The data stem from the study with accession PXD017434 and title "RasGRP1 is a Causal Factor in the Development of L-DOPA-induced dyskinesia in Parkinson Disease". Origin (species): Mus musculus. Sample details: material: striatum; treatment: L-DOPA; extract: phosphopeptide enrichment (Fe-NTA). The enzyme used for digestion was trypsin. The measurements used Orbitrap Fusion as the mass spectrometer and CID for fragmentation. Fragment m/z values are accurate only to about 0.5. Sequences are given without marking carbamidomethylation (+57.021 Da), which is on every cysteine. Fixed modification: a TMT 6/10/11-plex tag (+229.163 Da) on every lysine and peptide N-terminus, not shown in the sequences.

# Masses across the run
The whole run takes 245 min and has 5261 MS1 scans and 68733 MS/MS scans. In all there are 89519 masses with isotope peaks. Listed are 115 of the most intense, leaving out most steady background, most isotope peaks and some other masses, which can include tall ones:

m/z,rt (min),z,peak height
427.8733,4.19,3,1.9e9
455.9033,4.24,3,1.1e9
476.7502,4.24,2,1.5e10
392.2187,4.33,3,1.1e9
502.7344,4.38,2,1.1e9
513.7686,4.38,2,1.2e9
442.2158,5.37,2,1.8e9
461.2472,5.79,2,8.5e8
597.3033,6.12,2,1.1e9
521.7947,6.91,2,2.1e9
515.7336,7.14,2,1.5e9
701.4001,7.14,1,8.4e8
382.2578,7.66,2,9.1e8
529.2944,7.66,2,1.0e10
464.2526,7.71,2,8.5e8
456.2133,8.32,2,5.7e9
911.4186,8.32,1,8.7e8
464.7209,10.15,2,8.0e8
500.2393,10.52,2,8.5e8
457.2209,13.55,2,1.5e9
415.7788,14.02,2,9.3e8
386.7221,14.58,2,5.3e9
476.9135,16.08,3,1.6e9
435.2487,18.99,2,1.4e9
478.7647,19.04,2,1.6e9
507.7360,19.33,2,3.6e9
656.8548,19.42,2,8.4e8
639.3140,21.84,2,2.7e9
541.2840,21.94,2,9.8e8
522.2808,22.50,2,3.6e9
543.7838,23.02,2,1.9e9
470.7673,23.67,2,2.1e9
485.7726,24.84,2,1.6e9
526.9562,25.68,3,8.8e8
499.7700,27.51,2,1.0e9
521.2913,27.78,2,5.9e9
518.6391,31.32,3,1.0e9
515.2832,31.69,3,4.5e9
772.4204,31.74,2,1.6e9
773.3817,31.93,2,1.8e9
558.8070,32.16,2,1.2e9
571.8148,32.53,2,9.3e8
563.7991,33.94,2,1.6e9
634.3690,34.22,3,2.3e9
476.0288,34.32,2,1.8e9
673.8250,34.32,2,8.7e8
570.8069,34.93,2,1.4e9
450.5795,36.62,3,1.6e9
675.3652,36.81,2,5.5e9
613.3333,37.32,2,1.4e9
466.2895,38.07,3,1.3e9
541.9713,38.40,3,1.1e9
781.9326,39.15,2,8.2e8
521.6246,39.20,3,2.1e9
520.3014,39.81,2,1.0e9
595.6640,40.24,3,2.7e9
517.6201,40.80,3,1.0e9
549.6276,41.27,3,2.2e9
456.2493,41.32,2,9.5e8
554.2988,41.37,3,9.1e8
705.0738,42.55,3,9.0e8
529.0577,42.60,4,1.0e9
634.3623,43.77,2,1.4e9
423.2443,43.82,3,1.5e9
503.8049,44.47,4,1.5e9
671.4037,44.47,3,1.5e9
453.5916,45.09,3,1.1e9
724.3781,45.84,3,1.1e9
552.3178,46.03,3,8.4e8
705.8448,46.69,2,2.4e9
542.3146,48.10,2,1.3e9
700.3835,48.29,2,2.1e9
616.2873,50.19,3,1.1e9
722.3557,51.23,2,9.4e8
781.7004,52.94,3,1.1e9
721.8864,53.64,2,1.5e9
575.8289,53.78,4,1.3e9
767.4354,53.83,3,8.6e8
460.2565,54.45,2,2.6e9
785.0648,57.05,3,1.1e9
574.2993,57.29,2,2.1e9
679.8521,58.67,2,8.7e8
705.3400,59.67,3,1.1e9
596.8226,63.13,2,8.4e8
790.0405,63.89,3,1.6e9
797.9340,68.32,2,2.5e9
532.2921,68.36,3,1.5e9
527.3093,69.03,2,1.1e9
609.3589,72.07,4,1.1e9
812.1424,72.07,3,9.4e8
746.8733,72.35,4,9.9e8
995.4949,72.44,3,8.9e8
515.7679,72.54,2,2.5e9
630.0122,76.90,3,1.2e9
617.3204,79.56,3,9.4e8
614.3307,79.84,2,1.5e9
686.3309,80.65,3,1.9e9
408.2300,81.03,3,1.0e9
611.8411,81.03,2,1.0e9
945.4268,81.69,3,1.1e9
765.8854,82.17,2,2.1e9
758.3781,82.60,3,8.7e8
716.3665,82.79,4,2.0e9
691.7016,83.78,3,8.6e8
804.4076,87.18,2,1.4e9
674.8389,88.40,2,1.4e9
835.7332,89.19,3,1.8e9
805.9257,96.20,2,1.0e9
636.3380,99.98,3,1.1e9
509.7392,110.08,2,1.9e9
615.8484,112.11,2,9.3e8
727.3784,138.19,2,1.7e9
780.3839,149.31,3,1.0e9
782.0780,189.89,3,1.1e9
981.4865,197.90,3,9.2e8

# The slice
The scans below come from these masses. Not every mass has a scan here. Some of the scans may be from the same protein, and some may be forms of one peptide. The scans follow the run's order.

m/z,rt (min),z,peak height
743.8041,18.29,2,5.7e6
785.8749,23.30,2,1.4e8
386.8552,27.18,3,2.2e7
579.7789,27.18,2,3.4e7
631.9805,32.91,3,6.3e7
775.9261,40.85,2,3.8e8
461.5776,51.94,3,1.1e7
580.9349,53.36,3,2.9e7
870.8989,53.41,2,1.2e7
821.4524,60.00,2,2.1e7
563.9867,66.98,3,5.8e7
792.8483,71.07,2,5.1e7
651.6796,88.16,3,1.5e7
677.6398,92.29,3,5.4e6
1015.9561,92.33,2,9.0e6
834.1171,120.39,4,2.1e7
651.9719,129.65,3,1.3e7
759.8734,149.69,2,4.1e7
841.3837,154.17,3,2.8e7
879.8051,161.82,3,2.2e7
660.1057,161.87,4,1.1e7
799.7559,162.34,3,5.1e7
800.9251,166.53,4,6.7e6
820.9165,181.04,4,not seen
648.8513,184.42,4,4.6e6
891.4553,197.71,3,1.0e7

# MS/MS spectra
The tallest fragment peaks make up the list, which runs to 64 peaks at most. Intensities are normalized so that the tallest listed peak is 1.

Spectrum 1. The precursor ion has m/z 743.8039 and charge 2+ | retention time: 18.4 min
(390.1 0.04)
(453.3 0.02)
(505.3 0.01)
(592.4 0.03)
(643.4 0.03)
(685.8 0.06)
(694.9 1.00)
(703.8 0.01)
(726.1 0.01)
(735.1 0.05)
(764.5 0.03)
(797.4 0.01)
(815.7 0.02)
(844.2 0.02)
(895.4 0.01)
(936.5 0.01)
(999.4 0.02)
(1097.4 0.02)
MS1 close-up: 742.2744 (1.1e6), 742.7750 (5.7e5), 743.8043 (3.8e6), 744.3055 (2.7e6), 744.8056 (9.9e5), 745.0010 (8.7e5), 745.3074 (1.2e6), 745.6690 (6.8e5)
Best hit: PGS(ph)GDGDSDQSR
How sure: 0.80
Other candidates: other (confidence 0.20)
Marked peaks:
390.1	y3
453.3	b3-H3PO4
505.3	y4
592.4	y5
694.9	parent-H3PO4(2+)
735.1	parent-H2O(2+)
764.5	y7
797.4	b7-H3PO4
895.4	b7
999.4	b9-H3PO4

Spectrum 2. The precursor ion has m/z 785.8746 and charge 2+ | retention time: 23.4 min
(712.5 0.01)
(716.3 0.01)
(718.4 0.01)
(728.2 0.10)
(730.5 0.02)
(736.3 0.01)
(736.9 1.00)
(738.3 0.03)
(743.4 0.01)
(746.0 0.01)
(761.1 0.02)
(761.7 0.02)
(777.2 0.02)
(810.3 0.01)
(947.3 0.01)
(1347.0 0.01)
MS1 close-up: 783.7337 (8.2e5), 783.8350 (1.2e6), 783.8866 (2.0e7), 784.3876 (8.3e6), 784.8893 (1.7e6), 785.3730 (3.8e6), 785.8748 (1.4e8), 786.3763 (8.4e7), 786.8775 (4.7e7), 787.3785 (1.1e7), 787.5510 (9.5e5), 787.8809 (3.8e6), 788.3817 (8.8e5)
Best hit: RAS(ph)GEPSVESSR
How sure: 0.45
Other candidates: RASGEPS(ph)VESSR (confidence 0.05); other (confidence 0.50)
The peaks do not settle the modification site.
Marked peaks (top candidate):
712.5	b5-H3PO4
736.9	parent-H3PO4(2+)
761.1	y7

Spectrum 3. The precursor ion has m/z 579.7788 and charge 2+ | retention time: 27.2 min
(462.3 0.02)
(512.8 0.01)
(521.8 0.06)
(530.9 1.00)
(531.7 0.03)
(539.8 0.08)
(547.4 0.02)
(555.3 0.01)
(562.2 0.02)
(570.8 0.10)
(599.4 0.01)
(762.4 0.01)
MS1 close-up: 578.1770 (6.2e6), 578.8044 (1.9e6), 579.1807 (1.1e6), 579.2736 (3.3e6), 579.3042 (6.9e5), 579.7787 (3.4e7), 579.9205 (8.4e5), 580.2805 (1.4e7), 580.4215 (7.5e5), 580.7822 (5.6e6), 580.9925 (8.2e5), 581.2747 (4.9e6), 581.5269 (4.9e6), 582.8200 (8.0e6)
Best hit: S(ph)YHSSLR
How sure: 0.90
Other candidates: none in contention
Marked peaks:
462.3	b2-H3PO4
530.9	parent-H3PO4(2+)
570.8	parent-H2O(2+)
599.4	b3-H3PO4

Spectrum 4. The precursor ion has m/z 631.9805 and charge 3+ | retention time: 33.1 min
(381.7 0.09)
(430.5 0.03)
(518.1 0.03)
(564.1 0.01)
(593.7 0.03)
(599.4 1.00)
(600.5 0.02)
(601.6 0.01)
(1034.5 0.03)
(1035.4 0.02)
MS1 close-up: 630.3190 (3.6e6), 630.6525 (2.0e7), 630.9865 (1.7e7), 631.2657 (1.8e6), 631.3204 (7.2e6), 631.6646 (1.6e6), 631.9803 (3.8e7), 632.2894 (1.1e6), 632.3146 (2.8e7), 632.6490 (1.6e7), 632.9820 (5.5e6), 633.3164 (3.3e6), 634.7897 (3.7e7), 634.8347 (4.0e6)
Best hit: DVAHLGPDPHRQS(ph)R
How sure: 0.60
Other candidates: other (confidence 0.40)
Marked peaks:
381.7	y6-H3PO4(2+)
430.5	y6(2+)
518.1	b8(2+)
599.4	parent-H3PO4(3+)
1034.5	b8
1035.4	b8 M+1

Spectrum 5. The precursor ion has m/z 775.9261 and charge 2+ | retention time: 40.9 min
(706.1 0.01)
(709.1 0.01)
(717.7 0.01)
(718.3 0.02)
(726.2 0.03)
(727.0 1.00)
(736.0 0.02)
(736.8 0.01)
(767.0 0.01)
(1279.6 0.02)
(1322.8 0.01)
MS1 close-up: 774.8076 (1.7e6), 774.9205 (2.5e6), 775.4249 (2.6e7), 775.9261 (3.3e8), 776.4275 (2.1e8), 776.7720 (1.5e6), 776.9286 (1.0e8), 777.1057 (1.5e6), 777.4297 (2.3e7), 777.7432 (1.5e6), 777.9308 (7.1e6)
Best hit: NLGSGS(ph)PKPR
How sure: 0.45
Other candidates: NLGS(ph)GSPKPR (confidence 0.15); other (confidence 0.40)
The peaks do not settle the modification site.
Marked peaks (top candidate):
726.2	y4
727.0	parent-H3PO4(2+)
1279.6	b8

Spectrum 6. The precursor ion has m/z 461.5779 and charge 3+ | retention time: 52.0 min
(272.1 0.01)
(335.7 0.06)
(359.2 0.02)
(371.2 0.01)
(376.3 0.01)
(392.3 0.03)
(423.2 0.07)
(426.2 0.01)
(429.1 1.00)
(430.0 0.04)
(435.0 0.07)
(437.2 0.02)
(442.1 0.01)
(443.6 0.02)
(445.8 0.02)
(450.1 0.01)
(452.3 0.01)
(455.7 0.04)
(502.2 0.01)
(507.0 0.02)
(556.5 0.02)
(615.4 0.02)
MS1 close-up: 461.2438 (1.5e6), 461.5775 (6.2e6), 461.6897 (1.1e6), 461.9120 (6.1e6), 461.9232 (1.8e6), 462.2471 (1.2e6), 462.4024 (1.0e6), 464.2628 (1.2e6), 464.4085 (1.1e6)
Best hit: RTNS(ph)LMVPR
How sure: 0.75
Other candidates: RT(ph)NSLMVPR (confidence 0.25)
The peaks do not settle the modification site.
Marked peaks (top candidate):
335.7	b4-H3PO4(2+)
392.3	b5-H3PO4(2+)
429.1	parent-H3PO4(3+)
455.7	parent-H2O(3+)
615.4	y5

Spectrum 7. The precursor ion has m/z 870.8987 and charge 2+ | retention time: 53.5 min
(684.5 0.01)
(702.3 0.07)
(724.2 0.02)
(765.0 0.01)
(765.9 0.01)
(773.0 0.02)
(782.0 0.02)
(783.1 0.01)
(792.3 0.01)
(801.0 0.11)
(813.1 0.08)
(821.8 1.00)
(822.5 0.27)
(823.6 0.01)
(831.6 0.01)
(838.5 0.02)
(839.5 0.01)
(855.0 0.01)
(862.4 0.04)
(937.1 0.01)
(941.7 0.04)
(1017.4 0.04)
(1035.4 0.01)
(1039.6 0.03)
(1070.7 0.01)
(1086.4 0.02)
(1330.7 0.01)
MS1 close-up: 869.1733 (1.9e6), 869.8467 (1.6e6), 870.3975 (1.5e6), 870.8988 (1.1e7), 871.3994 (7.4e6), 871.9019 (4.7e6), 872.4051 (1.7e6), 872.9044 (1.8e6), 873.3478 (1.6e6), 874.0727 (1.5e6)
Best hit: GTQADWES(ph)PERR
How sure: 0.90
Other candidates: none in contention
Marked peaks:
702.3	b5
821.8	parent-H3PO4(2+)
941.7	y7-H3PO4
1017.4	b7
1039.6	y7
1086.4	b8-H3PO4

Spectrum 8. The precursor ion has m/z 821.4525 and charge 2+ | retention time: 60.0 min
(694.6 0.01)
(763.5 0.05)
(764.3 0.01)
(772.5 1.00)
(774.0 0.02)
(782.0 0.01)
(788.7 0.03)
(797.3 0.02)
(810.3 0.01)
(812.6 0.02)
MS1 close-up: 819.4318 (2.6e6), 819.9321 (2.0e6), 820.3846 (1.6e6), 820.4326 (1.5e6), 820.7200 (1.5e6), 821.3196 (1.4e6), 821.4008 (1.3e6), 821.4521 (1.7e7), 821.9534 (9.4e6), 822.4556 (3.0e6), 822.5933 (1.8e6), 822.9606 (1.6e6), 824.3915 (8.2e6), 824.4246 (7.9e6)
Best hit: none found

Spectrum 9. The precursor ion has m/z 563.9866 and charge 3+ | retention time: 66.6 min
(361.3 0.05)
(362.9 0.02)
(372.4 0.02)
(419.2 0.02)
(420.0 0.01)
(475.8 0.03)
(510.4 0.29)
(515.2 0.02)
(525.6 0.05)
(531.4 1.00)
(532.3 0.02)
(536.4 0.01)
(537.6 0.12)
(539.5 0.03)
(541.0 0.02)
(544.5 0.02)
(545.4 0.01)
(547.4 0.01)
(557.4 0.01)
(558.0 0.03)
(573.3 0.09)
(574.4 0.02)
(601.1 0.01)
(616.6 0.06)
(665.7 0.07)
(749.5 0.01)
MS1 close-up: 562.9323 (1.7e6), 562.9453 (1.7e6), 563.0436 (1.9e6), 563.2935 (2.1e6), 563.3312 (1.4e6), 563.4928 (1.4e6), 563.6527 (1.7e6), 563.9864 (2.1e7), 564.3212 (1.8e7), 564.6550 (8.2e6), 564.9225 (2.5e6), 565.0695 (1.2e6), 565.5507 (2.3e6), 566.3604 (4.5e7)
Best hit: KHLLS(ph)PDVSR
How sure: 0.99
Other candidates: none in contention
Marked peaks:
361.3	y3
510.4	b5-H3PO4(2+)
531.4	parent-H3PO4(3+)
558.0	parent-H2O(3+)
573.3	y5
574.4	y5 M+1
616.6	b7-H3PO4(2+)

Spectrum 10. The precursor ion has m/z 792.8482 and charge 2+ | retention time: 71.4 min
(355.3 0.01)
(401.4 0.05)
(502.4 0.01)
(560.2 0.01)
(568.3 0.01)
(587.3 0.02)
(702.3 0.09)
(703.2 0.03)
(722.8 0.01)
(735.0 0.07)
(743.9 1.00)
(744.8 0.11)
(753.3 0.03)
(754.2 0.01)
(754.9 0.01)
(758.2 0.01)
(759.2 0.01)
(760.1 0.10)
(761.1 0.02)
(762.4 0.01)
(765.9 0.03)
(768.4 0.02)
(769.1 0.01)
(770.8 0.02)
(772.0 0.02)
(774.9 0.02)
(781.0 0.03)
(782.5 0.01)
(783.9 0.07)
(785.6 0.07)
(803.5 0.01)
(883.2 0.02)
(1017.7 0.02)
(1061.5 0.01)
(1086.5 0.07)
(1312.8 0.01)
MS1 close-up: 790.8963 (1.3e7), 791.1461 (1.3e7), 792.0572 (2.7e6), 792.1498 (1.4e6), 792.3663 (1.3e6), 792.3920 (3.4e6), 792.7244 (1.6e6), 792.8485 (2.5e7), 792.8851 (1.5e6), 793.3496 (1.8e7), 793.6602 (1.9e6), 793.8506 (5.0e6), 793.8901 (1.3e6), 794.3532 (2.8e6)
Best hit: GTQADWES(ph)PER
How sure: 0.99
Other candidates: none in contention
Marked peaks:
401.4	y3
702.3	b5
703.2	b5 M+1
743.9	parent-H3PO4(2+)
783.9	parent-H2O(2+)
785.6	y6-H3PO4
883.2	y6
1086.5	b8-H3PO4

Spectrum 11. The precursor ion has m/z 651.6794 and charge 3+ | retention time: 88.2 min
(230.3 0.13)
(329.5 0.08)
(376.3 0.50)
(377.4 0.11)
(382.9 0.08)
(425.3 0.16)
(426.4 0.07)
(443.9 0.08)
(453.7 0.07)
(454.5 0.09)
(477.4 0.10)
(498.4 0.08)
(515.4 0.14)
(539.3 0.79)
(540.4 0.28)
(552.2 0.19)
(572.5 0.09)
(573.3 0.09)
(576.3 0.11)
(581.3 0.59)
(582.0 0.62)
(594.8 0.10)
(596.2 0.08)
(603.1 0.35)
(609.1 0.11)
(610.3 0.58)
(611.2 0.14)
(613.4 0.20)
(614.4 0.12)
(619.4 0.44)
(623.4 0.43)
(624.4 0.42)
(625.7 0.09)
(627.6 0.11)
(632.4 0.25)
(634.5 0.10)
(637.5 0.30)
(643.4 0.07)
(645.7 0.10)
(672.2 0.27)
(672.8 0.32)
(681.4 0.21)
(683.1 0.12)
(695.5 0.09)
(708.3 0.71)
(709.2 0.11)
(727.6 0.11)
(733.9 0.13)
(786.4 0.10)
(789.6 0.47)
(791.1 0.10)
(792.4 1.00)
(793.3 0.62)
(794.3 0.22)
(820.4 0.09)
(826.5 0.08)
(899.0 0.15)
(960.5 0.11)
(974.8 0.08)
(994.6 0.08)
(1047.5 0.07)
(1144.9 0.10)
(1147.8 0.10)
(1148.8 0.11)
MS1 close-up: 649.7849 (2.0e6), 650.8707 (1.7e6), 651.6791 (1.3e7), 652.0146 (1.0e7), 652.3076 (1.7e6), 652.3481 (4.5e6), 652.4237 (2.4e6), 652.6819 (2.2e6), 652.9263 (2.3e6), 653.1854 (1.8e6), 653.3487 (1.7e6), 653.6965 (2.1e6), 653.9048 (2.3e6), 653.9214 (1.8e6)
Best hit: QGT(ph)PVPASGPAAAYK
How sure: 0.98
Other candidates: none in contention
Marked peaks:
376.3	y1
377.4	y1 M+1
425.3	y6(2+)
453.7	y7(2+)
498.4	b3-H3PO4
515.4	b8-H2O(2+)
539.3	y2
540.4	y2 M+1
572.5	y10-H2O(2+)
581.3	y10(2+)
596.2	b3
610.3	y3
611.2	y3 M+1
619.4	parent-H3PO4(3+)
623.4	b12-H3PO4(2+)
645.7	parent-H2O(3+)
672.8	b12(2+)
681.4	y4
708.3	b13(2+)
789.6	b14(2+)
792.4	b5
793.3	b5 M+1
960.5	b7

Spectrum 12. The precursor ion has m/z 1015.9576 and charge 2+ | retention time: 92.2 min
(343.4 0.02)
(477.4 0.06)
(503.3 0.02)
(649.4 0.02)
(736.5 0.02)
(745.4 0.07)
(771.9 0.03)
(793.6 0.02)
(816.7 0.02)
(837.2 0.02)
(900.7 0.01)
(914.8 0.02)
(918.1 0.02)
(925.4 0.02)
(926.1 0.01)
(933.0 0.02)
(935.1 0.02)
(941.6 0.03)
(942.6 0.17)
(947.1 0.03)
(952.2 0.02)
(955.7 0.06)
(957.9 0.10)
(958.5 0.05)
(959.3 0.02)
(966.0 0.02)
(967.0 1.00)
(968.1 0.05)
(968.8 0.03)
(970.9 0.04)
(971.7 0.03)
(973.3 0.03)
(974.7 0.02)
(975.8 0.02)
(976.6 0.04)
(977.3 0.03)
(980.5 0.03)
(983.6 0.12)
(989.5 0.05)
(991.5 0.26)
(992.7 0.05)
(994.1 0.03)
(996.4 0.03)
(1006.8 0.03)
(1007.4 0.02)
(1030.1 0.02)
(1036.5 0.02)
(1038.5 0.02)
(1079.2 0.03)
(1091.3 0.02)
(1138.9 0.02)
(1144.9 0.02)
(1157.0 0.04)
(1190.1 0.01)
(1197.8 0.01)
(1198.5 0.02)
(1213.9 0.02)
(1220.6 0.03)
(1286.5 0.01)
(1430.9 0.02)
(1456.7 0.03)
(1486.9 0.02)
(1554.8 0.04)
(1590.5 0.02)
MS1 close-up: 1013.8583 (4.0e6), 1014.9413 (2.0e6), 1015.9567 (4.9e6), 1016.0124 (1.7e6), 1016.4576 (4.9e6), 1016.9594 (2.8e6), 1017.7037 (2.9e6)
Best hit: ICLEAGS(ph)PTGSGDQSSR
How sure: 0.99
Other candidates: none in contention
Marked peaks:
477.4	y4
503.3	b2
745.4	b4
793.6	y8
942.6	b7-H3PO4
967.0	parent-H3PO4(2+)
991.5	y10
1197.8	b10-H3PO4
1198.5	y12-NH3
1220.6	b9-H2O
1456.7	b13-H3PO4
1554.8	b13

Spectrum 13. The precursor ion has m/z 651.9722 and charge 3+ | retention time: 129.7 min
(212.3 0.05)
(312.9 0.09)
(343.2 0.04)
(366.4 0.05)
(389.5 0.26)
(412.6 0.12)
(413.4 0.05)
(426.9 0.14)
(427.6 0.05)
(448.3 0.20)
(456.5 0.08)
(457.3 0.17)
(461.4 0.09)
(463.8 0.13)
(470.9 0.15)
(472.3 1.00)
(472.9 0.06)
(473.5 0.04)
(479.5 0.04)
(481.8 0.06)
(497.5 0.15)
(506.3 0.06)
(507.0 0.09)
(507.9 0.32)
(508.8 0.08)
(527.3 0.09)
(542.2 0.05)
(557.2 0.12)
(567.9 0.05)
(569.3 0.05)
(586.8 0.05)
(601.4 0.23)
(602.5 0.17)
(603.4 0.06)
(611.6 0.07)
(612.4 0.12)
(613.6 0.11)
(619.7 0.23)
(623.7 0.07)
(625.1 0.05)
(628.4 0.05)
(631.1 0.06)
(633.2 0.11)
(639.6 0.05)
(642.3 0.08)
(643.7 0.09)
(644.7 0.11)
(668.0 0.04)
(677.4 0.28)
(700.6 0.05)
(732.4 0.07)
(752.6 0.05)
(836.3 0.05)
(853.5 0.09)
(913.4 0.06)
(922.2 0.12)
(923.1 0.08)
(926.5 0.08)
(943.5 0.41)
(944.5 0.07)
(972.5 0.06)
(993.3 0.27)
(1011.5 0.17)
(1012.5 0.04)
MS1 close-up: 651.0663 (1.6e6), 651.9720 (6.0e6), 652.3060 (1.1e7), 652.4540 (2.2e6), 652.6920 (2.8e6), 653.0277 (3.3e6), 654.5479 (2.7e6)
Best hit: EVS(ph)PMSAPNMPSIER
How sure: 0.90
Other candidates: none in contention
Marked peaks:
457.3	b7-H3PO4(2+)
472.3	y8(2+)
497.5	b7-H2O(2+)
507.9	y9(2+)
527.3	b3-H3PO4
601.4	y5
619.7	parent-H3PO4(3+)
628.4	b10-H3PO4(2+)
677.4	b10(2+)
732.4	y6
853.5	b5
913.4	b7-H3PO4
943.5	y8
944.5	y8 M+1
1011.5	b7
1012.5	b7 M+1

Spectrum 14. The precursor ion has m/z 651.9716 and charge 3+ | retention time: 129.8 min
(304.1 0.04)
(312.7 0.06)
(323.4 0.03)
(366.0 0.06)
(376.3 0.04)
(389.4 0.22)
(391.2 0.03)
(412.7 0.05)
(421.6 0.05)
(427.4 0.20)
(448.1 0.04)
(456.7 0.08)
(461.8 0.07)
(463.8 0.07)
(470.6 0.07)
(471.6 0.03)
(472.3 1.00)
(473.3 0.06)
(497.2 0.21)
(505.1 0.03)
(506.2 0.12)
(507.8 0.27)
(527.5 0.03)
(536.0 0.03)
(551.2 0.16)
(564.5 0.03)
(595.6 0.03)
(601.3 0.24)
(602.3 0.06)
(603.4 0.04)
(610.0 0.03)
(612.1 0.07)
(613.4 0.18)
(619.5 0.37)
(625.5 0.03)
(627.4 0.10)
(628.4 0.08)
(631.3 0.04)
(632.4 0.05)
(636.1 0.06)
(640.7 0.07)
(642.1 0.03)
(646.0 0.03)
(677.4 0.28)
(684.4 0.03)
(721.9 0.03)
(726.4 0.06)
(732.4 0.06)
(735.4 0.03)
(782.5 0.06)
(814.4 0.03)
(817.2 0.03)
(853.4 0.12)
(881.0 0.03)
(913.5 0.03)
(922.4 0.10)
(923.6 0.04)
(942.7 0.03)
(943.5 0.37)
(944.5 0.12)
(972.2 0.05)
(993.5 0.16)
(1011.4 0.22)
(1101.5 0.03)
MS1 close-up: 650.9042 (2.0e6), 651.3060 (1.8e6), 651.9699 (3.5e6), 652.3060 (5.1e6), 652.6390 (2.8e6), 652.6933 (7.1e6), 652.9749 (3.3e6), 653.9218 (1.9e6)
The same precursor as scan 13 and at about the same time. The peaks in common include scan 13's b5, b7, y5, y6, y8, y8(2+) and y9(2+).
Best hit: EVS(ph)PMSAPNMPSIER
How sure: 0.99
Other candidates: none in contention
Marked peaks:
304.1	y2
427.4	b5(2+)
472.3	y8(2+)
497.2	b7-H2O(2+)
506.2	b7(2+) or b8-H3PO4(2+)
507.8	y9(2+)
551.2	y10(2+)
601.3	y5
602.3	y5 M+1
619.5	parent-H3PO4(3+)
732.4	y6
853.4	b5
913.5	b7-H3PO4
922.4	b6-H2O
923.6	b6-H2O M+1
943.5	y8
944.5	y8 M+1
993.5	b7-H2O
1011.4	b7
1101.5	y10

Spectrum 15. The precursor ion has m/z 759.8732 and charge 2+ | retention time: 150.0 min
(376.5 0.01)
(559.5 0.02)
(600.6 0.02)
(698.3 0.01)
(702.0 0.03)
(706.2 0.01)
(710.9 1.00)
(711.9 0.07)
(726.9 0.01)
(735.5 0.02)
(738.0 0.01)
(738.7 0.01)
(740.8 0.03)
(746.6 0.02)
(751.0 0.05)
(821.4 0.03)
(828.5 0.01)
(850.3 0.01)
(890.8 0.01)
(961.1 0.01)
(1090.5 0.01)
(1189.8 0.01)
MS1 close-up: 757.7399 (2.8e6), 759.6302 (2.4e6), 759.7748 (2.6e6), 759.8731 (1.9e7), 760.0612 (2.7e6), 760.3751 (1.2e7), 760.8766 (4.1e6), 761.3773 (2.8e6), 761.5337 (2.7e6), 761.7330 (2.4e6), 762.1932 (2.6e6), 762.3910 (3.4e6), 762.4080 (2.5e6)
Best hit: TIDFDS(ph)LSVGR
How sure: 0.65
Other candidates: TIDFDSLS(ph)VGR (confidence 0.30)
The peaks do not settle the modification site.
Marked peaks (top candidate):
710.9	parent-H3PO4(2+)
751.0	parent-H2O(2+)
821.4	b5

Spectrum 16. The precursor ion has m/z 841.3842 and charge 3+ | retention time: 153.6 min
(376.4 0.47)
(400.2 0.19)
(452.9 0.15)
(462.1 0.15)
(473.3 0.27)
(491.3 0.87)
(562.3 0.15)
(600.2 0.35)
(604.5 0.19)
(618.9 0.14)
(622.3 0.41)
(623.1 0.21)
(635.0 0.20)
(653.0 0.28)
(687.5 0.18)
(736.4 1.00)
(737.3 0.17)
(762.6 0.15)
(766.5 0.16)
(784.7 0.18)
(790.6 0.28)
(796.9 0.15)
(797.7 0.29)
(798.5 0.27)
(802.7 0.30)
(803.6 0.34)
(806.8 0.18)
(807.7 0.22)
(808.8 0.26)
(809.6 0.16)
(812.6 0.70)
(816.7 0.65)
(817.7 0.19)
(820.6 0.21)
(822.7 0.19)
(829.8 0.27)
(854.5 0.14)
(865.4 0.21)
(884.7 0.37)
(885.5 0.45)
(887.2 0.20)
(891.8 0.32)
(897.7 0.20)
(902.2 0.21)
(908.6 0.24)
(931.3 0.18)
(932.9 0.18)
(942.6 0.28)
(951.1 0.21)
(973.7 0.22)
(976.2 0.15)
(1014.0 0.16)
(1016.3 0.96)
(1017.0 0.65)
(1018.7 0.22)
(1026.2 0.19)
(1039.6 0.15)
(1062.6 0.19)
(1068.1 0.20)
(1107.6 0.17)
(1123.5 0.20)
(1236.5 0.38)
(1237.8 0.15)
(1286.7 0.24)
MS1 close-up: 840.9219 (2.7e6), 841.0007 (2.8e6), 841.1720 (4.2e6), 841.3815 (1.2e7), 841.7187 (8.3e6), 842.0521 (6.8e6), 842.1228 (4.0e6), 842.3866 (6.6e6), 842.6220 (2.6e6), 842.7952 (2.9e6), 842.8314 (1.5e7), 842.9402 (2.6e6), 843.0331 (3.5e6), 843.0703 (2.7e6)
Best hit: GISQS(ph)EPDLSCMTANMDK
How sure: 0.55
Other candidates: GIS(ph)QSEPDLSCMTANMDK (confidence 0.40)
The peaks do not settle the modification site.
Marked peaks (top candidate):
376.4	y1
400.2	b2
473.3	y2-H2O
491.3	y2
600.2	y8(2+)
618.9	b9(2+)
622.3	y3
623.1	y3 M+1
736.4	y4
737.3	y4 M+1
806.8	y12(2+)
808.8	parent-H3PO4(3+)
902.2	b15-H3PO4(2+)
908.6	y6
951.1	b15(2+)
1016.3	b16(2+)
1018.7	y15(2+)
1039.6	y7
1123.5	b8
1236.5	b9
1286.7	y9

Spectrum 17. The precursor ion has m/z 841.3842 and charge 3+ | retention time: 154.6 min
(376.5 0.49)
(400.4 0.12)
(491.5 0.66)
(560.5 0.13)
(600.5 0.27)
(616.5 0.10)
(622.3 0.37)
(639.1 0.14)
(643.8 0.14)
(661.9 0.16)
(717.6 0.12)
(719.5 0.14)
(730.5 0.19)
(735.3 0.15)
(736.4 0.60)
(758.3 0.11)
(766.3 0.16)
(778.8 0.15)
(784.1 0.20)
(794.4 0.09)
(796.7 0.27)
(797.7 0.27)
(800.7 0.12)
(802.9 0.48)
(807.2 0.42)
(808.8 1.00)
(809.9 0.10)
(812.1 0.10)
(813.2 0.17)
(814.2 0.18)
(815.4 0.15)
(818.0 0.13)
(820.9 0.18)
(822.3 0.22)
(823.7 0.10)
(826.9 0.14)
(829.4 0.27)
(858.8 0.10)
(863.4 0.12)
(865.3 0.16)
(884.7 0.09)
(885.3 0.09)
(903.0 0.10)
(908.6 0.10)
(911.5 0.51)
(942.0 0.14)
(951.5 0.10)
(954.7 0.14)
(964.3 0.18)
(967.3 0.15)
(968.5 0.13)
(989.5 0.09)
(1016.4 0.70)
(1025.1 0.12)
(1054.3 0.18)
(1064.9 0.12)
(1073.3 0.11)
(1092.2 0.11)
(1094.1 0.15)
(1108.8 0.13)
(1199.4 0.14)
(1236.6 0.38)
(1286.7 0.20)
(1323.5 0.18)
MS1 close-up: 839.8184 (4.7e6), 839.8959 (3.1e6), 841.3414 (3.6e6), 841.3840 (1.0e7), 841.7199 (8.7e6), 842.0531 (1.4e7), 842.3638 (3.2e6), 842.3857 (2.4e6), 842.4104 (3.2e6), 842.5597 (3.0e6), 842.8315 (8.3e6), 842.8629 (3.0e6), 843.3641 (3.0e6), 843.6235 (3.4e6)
Best hit: GIS(ph)QSEPDLSCMTANMDK
How sure: 0.55
Other candidates: GISQS(ph)EPDLSCMTANMDK (confidence 0.40)
The peaks do not settle the modification site.
Marked peaks (top candidate):
376.5	y1
400.4	b2
491.5	y2
600.5	y8(2+)
622.3	y3
643.8	y9(2+)
719.5	y4-NH3
736.4	y4
758.3	y11(2+)
808.8	parent-H3PO4(3+)
858.8	b13(2+)
908.6	y6
911.5	b6
1016.4	b16(2+)
1025.1	b17-H3PO4(2+)
1199.4	y8
1236.6	b9
1286.7	y9
1323.5	b10

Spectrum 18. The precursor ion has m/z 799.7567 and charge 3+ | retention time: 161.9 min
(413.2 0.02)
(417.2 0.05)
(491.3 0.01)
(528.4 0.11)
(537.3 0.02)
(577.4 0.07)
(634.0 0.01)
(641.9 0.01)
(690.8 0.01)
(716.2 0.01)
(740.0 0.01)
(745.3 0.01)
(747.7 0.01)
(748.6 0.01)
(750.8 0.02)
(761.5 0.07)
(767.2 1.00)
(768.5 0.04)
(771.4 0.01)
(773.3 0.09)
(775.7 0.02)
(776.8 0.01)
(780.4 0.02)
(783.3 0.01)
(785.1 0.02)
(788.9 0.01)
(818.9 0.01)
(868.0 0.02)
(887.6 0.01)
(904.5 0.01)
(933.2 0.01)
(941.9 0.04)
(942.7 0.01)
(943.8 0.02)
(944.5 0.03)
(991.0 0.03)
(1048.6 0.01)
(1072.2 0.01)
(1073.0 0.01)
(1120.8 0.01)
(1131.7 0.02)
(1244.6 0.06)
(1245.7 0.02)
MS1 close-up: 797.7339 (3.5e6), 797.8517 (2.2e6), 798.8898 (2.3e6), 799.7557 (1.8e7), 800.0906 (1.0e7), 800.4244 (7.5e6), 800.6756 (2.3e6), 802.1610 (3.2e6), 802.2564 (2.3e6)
Best hit: GGS(ph)LKGDIGGLTSALDNQR
How sure: 0.99
Other candidates: none in contention
Marked peaks:
417.2	y3
528.4	b7-H3PO4(2+)
577.4	b7(2+)
767.2	parent-H3PO4(3+)
941.9	b16-H3PO4(2+)
944.5	y16(2+)
991.0	b16(2+)
1244.6	y12
1245.7	y12 M+1

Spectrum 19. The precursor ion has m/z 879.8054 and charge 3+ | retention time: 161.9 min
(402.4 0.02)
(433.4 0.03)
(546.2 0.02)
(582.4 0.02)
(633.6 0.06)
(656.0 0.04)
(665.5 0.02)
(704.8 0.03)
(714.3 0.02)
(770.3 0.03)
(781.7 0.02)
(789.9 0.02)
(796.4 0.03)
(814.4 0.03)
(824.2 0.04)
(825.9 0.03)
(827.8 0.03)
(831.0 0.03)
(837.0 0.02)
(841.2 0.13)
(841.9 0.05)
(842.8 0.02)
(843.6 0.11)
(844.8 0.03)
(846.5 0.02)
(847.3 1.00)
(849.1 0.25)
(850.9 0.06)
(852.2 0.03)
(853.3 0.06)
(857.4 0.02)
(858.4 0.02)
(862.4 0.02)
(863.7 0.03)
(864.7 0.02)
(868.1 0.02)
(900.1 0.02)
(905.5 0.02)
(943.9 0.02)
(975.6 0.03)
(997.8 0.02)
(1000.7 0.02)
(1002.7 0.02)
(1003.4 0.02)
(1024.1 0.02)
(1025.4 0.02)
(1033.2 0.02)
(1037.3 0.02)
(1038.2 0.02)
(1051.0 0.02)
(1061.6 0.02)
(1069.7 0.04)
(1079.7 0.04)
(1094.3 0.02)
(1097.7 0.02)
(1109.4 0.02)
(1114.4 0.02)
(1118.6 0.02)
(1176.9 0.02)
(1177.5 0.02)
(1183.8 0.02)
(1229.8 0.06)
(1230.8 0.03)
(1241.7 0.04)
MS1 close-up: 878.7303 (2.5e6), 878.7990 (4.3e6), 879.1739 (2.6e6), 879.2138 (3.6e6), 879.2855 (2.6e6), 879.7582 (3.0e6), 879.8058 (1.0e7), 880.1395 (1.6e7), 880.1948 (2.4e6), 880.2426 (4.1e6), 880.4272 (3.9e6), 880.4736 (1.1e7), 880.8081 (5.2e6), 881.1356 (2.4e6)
Best hit: GDIGGLTSALDNQRS(ph)PLSLGK
How sure: 0.95
Other candidates: none in contention
Marked peaks:
402.4	b2
433.4	y2
633.6	y4
656.0	y10-H3PO4(2+)
843.6	y6 or b7
847.3	parent-H3PO4(3+)
849.1	b15-H3PO4(2+) or y14-H3PO4(2+)
1069.7	y19-H3PO4(2+)
1118.6	y19(2+)
1229.8	b11
1230.8	b11 M+1

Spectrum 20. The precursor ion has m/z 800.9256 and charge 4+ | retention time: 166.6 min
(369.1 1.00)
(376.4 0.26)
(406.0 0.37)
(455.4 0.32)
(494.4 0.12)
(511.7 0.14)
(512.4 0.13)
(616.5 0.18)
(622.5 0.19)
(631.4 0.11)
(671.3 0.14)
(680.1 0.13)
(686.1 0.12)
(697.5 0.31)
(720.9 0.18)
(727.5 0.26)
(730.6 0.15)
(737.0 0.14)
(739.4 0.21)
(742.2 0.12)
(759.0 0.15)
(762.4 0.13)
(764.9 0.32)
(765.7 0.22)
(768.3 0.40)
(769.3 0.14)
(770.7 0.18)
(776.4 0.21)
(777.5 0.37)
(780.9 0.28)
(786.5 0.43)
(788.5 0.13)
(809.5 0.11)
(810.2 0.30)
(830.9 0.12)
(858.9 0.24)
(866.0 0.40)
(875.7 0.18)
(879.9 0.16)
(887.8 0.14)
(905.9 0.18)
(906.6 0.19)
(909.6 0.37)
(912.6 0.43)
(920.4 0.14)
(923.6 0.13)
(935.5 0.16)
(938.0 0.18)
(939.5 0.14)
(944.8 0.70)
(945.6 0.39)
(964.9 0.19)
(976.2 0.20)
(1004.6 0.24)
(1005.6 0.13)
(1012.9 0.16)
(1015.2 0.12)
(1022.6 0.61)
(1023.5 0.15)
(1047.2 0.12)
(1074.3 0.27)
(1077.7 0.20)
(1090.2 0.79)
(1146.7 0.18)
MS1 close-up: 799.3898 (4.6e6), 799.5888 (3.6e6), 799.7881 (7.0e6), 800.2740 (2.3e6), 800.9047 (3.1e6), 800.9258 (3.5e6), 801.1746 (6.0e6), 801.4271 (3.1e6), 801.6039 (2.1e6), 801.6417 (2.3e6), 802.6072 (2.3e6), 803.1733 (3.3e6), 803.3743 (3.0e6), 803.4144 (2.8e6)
Best hit: AAGPGNLVLPGSLTAS(ph)LECVKEEPPR
How sure: 0.45
Other candidates: AAGPGNLVLPGS(ph)LTASLECVKEEPPR (confidence 0.20); AAGPGNLVLPGSLT(ph)ASLECVKEEPPR (confidence 0.20)
The peaks do not settle the modification site.
Marked peaks (top candidate):
369.1	y3
622.5	y8(2+)
697.5	b6
739.4	b14(2+)
764.9	y18(3+)
776.4	parent-H3PO4(4+)
809.5	b16-H3PO4(2+)
810.2	b7
866.0	b17-H3PO4(2+)
909.6	b8
1012.9	y15(2+)
1022.6	b9
1023.5	b9 M+1
1090.2	y17(2+)
1146.7	y18(2+)

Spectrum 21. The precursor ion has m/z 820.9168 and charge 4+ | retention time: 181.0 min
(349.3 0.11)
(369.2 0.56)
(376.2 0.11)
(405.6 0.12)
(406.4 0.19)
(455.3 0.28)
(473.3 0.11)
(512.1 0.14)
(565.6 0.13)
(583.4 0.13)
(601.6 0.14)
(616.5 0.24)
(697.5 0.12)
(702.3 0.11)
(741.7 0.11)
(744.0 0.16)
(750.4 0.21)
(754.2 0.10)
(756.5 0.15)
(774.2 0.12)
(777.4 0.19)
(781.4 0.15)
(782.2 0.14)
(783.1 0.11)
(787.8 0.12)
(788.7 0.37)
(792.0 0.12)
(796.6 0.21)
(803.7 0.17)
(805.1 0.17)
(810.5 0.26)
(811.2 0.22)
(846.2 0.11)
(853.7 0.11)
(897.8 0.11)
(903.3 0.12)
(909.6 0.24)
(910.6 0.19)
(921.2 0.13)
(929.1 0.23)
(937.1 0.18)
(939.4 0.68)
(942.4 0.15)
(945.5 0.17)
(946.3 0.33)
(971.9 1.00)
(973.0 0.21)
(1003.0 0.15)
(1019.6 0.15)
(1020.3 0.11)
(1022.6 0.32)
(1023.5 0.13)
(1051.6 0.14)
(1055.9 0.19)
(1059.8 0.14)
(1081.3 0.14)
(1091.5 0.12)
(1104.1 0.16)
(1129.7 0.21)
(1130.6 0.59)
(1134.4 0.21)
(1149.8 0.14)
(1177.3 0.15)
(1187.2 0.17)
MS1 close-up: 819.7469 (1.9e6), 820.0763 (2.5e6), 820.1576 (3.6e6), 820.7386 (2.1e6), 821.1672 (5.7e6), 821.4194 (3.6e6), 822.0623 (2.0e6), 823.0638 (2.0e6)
Best hit: AAGPGNLVLPGS(ph)LTAS(ph)LECVKEEPPR
How sure: 0.40
Other candidates: AAGPGNLVLPGSLT(ph)AS(ph)LECVKEEPPR (confidence 0.30); AAGPGNLVLPGS(ph)LT(ph)ASLECVKEEPPR (confidence 0.20)
The peaks do not settle the modification site.
Marked peaks (top candidate):
369.2	y3
583.4	b5
697.5	b6
796.6	parent-H3PO4(4+)
810.5	b7
909.6	b8
946.3	b17-H2O(2+)
1019.6	b18(2+)
1022.6	b9
1023.5	b9 M+1
1081.3	y17-H3PO4(2+) or y16(2+)

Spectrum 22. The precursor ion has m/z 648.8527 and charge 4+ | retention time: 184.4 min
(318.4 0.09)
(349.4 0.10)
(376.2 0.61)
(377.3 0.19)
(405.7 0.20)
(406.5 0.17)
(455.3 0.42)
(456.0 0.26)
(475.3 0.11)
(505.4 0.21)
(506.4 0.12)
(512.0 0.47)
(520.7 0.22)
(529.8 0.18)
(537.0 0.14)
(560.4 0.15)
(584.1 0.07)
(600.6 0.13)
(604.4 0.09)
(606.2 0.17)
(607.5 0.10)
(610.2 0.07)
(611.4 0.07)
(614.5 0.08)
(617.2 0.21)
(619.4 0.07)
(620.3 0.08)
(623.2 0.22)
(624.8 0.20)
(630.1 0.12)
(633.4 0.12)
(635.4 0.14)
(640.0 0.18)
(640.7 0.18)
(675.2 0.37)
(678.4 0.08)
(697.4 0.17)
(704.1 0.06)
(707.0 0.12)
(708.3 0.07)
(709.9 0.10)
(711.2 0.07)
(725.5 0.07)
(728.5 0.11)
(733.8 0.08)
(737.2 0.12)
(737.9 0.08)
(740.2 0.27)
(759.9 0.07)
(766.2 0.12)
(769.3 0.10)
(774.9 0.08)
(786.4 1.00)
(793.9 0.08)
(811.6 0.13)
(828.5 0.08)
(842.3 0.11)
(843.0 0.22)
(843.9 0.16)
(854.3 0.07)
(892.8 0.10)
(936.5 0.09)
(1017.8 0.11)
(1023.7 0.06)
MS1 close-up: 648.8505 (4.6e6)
Best hit: AAGPGNLVLPGSLTAS(ph)LECVK
How sure: 0.45
Other candidates: AAGPGNLVLPGS(ph)LTASLECVK (confidence 0.35); AAGPGNLVLPGSLT(ph)ASLECVK (confidence 0.10)
The peaks do not settle the modification site.
Marked peaks (top candidate):
376.2	y1
377.3	y1 M+1
455.3	b8(2+)
475.3	y2
512.0	b9(2+)
560.4	b10(2+)
635.4	y3
697.4	b6
737.2	y12-H3PO4(2+) or y11(2+)
774.9	b15(2+)

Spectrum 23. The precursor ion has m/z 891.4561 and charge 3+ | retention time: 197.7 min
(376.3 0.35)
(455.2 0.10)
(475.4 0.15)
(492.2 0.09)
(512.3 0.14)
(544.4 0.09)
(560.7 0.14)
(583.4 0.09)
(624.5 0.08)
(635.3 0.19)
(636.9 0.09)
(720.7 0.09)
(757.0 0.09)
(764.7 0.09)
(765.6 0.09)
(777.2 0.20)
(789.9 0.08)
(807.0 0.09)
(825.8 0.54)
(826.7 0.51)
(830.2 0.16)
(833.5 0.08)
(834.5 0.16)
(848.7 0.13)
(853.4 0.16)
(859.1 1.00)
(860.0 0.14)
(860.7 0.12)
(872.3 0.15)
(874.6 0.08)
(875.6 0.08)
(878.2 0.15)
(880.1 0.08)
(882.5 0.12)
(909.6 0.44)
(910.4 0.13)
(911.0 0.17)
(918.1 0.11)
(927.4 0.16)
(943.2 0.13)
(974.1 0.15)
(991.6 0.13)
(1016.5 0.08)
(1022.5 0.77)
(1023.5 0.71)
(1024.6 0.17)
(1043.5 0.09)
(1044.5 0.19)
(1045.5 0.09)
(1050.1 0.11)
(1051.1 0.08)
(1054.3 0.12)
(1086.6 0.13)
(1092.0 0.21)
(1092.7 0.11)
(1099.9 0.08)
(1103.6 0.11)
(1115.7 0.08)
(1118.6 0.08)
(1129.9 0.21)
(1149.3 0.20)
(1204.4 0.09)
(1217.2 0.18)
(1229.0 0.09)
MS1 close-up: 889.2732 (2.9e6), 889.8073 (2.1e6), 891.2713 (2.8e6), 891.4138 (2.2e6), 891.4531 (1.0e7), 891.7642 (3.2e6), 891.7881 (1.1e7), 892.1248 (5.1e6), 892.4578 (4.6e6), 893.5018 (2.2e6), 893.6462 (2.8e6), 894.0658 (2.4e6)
Best hit: AAGPGNLVLPGS(ph)LTAS(ph)LECVK
How sure: 0.85
Other candidates: AAGPGNLVLPGSLT(ph)AS(ph)LECVK (confidence 0.10)
The peaks do not settle the modification site.
Marked peaks (top candidate):
376.3	y1
475.4	y2
583.4	b5
635.3	y3
825.8	y12(2+)
833.5	y13-H3PO4(2+)
859.1	parent-H3PO4(3+)
882.5	y13(2+)
909.6	b8
910.4	b8 M+1
1022.5	b9
1044.5	y6
1115.7	y7
1118.6	y8-H3PO4
1149.3	b20(2+)

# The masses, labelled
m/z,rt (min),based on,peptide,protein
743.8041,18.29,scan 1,PGS(ph)GDGDSDQSR (uncertain),"Cacna1e, if the peptide is right"
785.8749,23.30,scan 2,RAS(ph)GEPSVESSR (only a guess),"Dpysl2, if the peptide is right"
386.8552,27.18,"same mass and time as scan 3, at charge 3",S(ph)YHSSLR,Cacna1e
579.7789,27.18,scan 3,S(ph)YHSSLR,Cacna1e
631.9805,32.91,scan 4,DVAHLGPDPHRQS(ph)R (uncertain),"Dpysl2, if the peptide is right"
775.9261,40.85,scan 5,NLGSGS(ph)PKPR (only a guess),"Dpysl2, if the peptide is right"
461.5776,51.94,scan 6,RTNS(ph)LMVPR (site uncertain),Cacna1e
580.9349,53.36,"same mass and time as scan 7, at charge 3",GTQADWES(ph)PERR,Cacna1e
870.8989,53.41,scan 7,GTQADWES(ph)PERR,Cacna1e
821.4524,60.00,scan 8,unlabelled,-
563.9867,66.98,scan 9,KHLLS(ph)PDVSR,Cacna1e
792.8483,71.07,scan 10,GTQADWES(ph)PER,Cacna1e
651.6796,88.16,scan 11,QGT(ph)PVPASGPAAAYK,Cacna1e
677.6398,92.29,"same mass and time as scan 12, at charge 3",ICLEAGS(ph)PTGSGDQSSR,Amer2
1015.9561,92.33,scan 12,ICLEAGS(ph)PTGSGDQSSR,Amer2
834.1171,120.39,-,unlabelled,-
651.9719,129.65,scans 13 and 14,EVS(ph)PMSAPNMPSIER,Cacna1e
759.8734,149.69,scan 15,TIDFDS(ph)LSVGR (site uncertain),Dpysl2
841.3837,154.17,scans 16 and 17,GIS(ph)QSEPDLSCMTANMDK (site uncertain),Cacna1e
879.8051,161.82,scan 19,GDIGGLTSALDNQRS(ph)PLSLGK,Cacna1e
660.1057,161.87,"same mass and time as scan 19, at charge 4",GDIGGLTSALDNQRS(ph)PLSLGK,Cacna1e
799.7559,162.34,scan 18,GGS(ph)LKGDIGGLTSALDNQR,Cacna1e
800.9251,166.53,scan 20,AAGPGNLVLPGSLTAS(ph)LECVKEEPPR (site uncertain),Amer2
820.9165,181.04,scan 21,AAGPGNLVLPGS(ph)LTAS(ph)LECVKEEPPR (site uncertain),Amer2
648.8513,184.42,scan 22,AAGPGNLVLPGSLTAS(ph)LECVK (site uncertain),Amer2
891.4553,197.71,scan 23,AAGPGNLVLPGS(ph)LTAS(ph)LECVK (site uncertain),Amer2

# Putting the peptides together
- Scans 3, 6, 7, 9, 10, 11, 13, 14, 16, 17, 18 and 19: 10 peptides of Voltage-dependent R-type calcium channel subunit alpha-1E (Cacna1e, Q61290). These scans cover residues 27-41, 735-749, 854-879, 985-993, 1047-1064, 2013-2019, 2050-2059 and 2066-2077 of its 2272 residues. Scan 1 may belong here too.
- Scans 12, 20, 21, 22 and 23: 3 peptides of APC membrane recruitment protein 2 (Amer2, Q8CCJ4). These scans cover residues 212-237 and 274-290 of its 672 residues.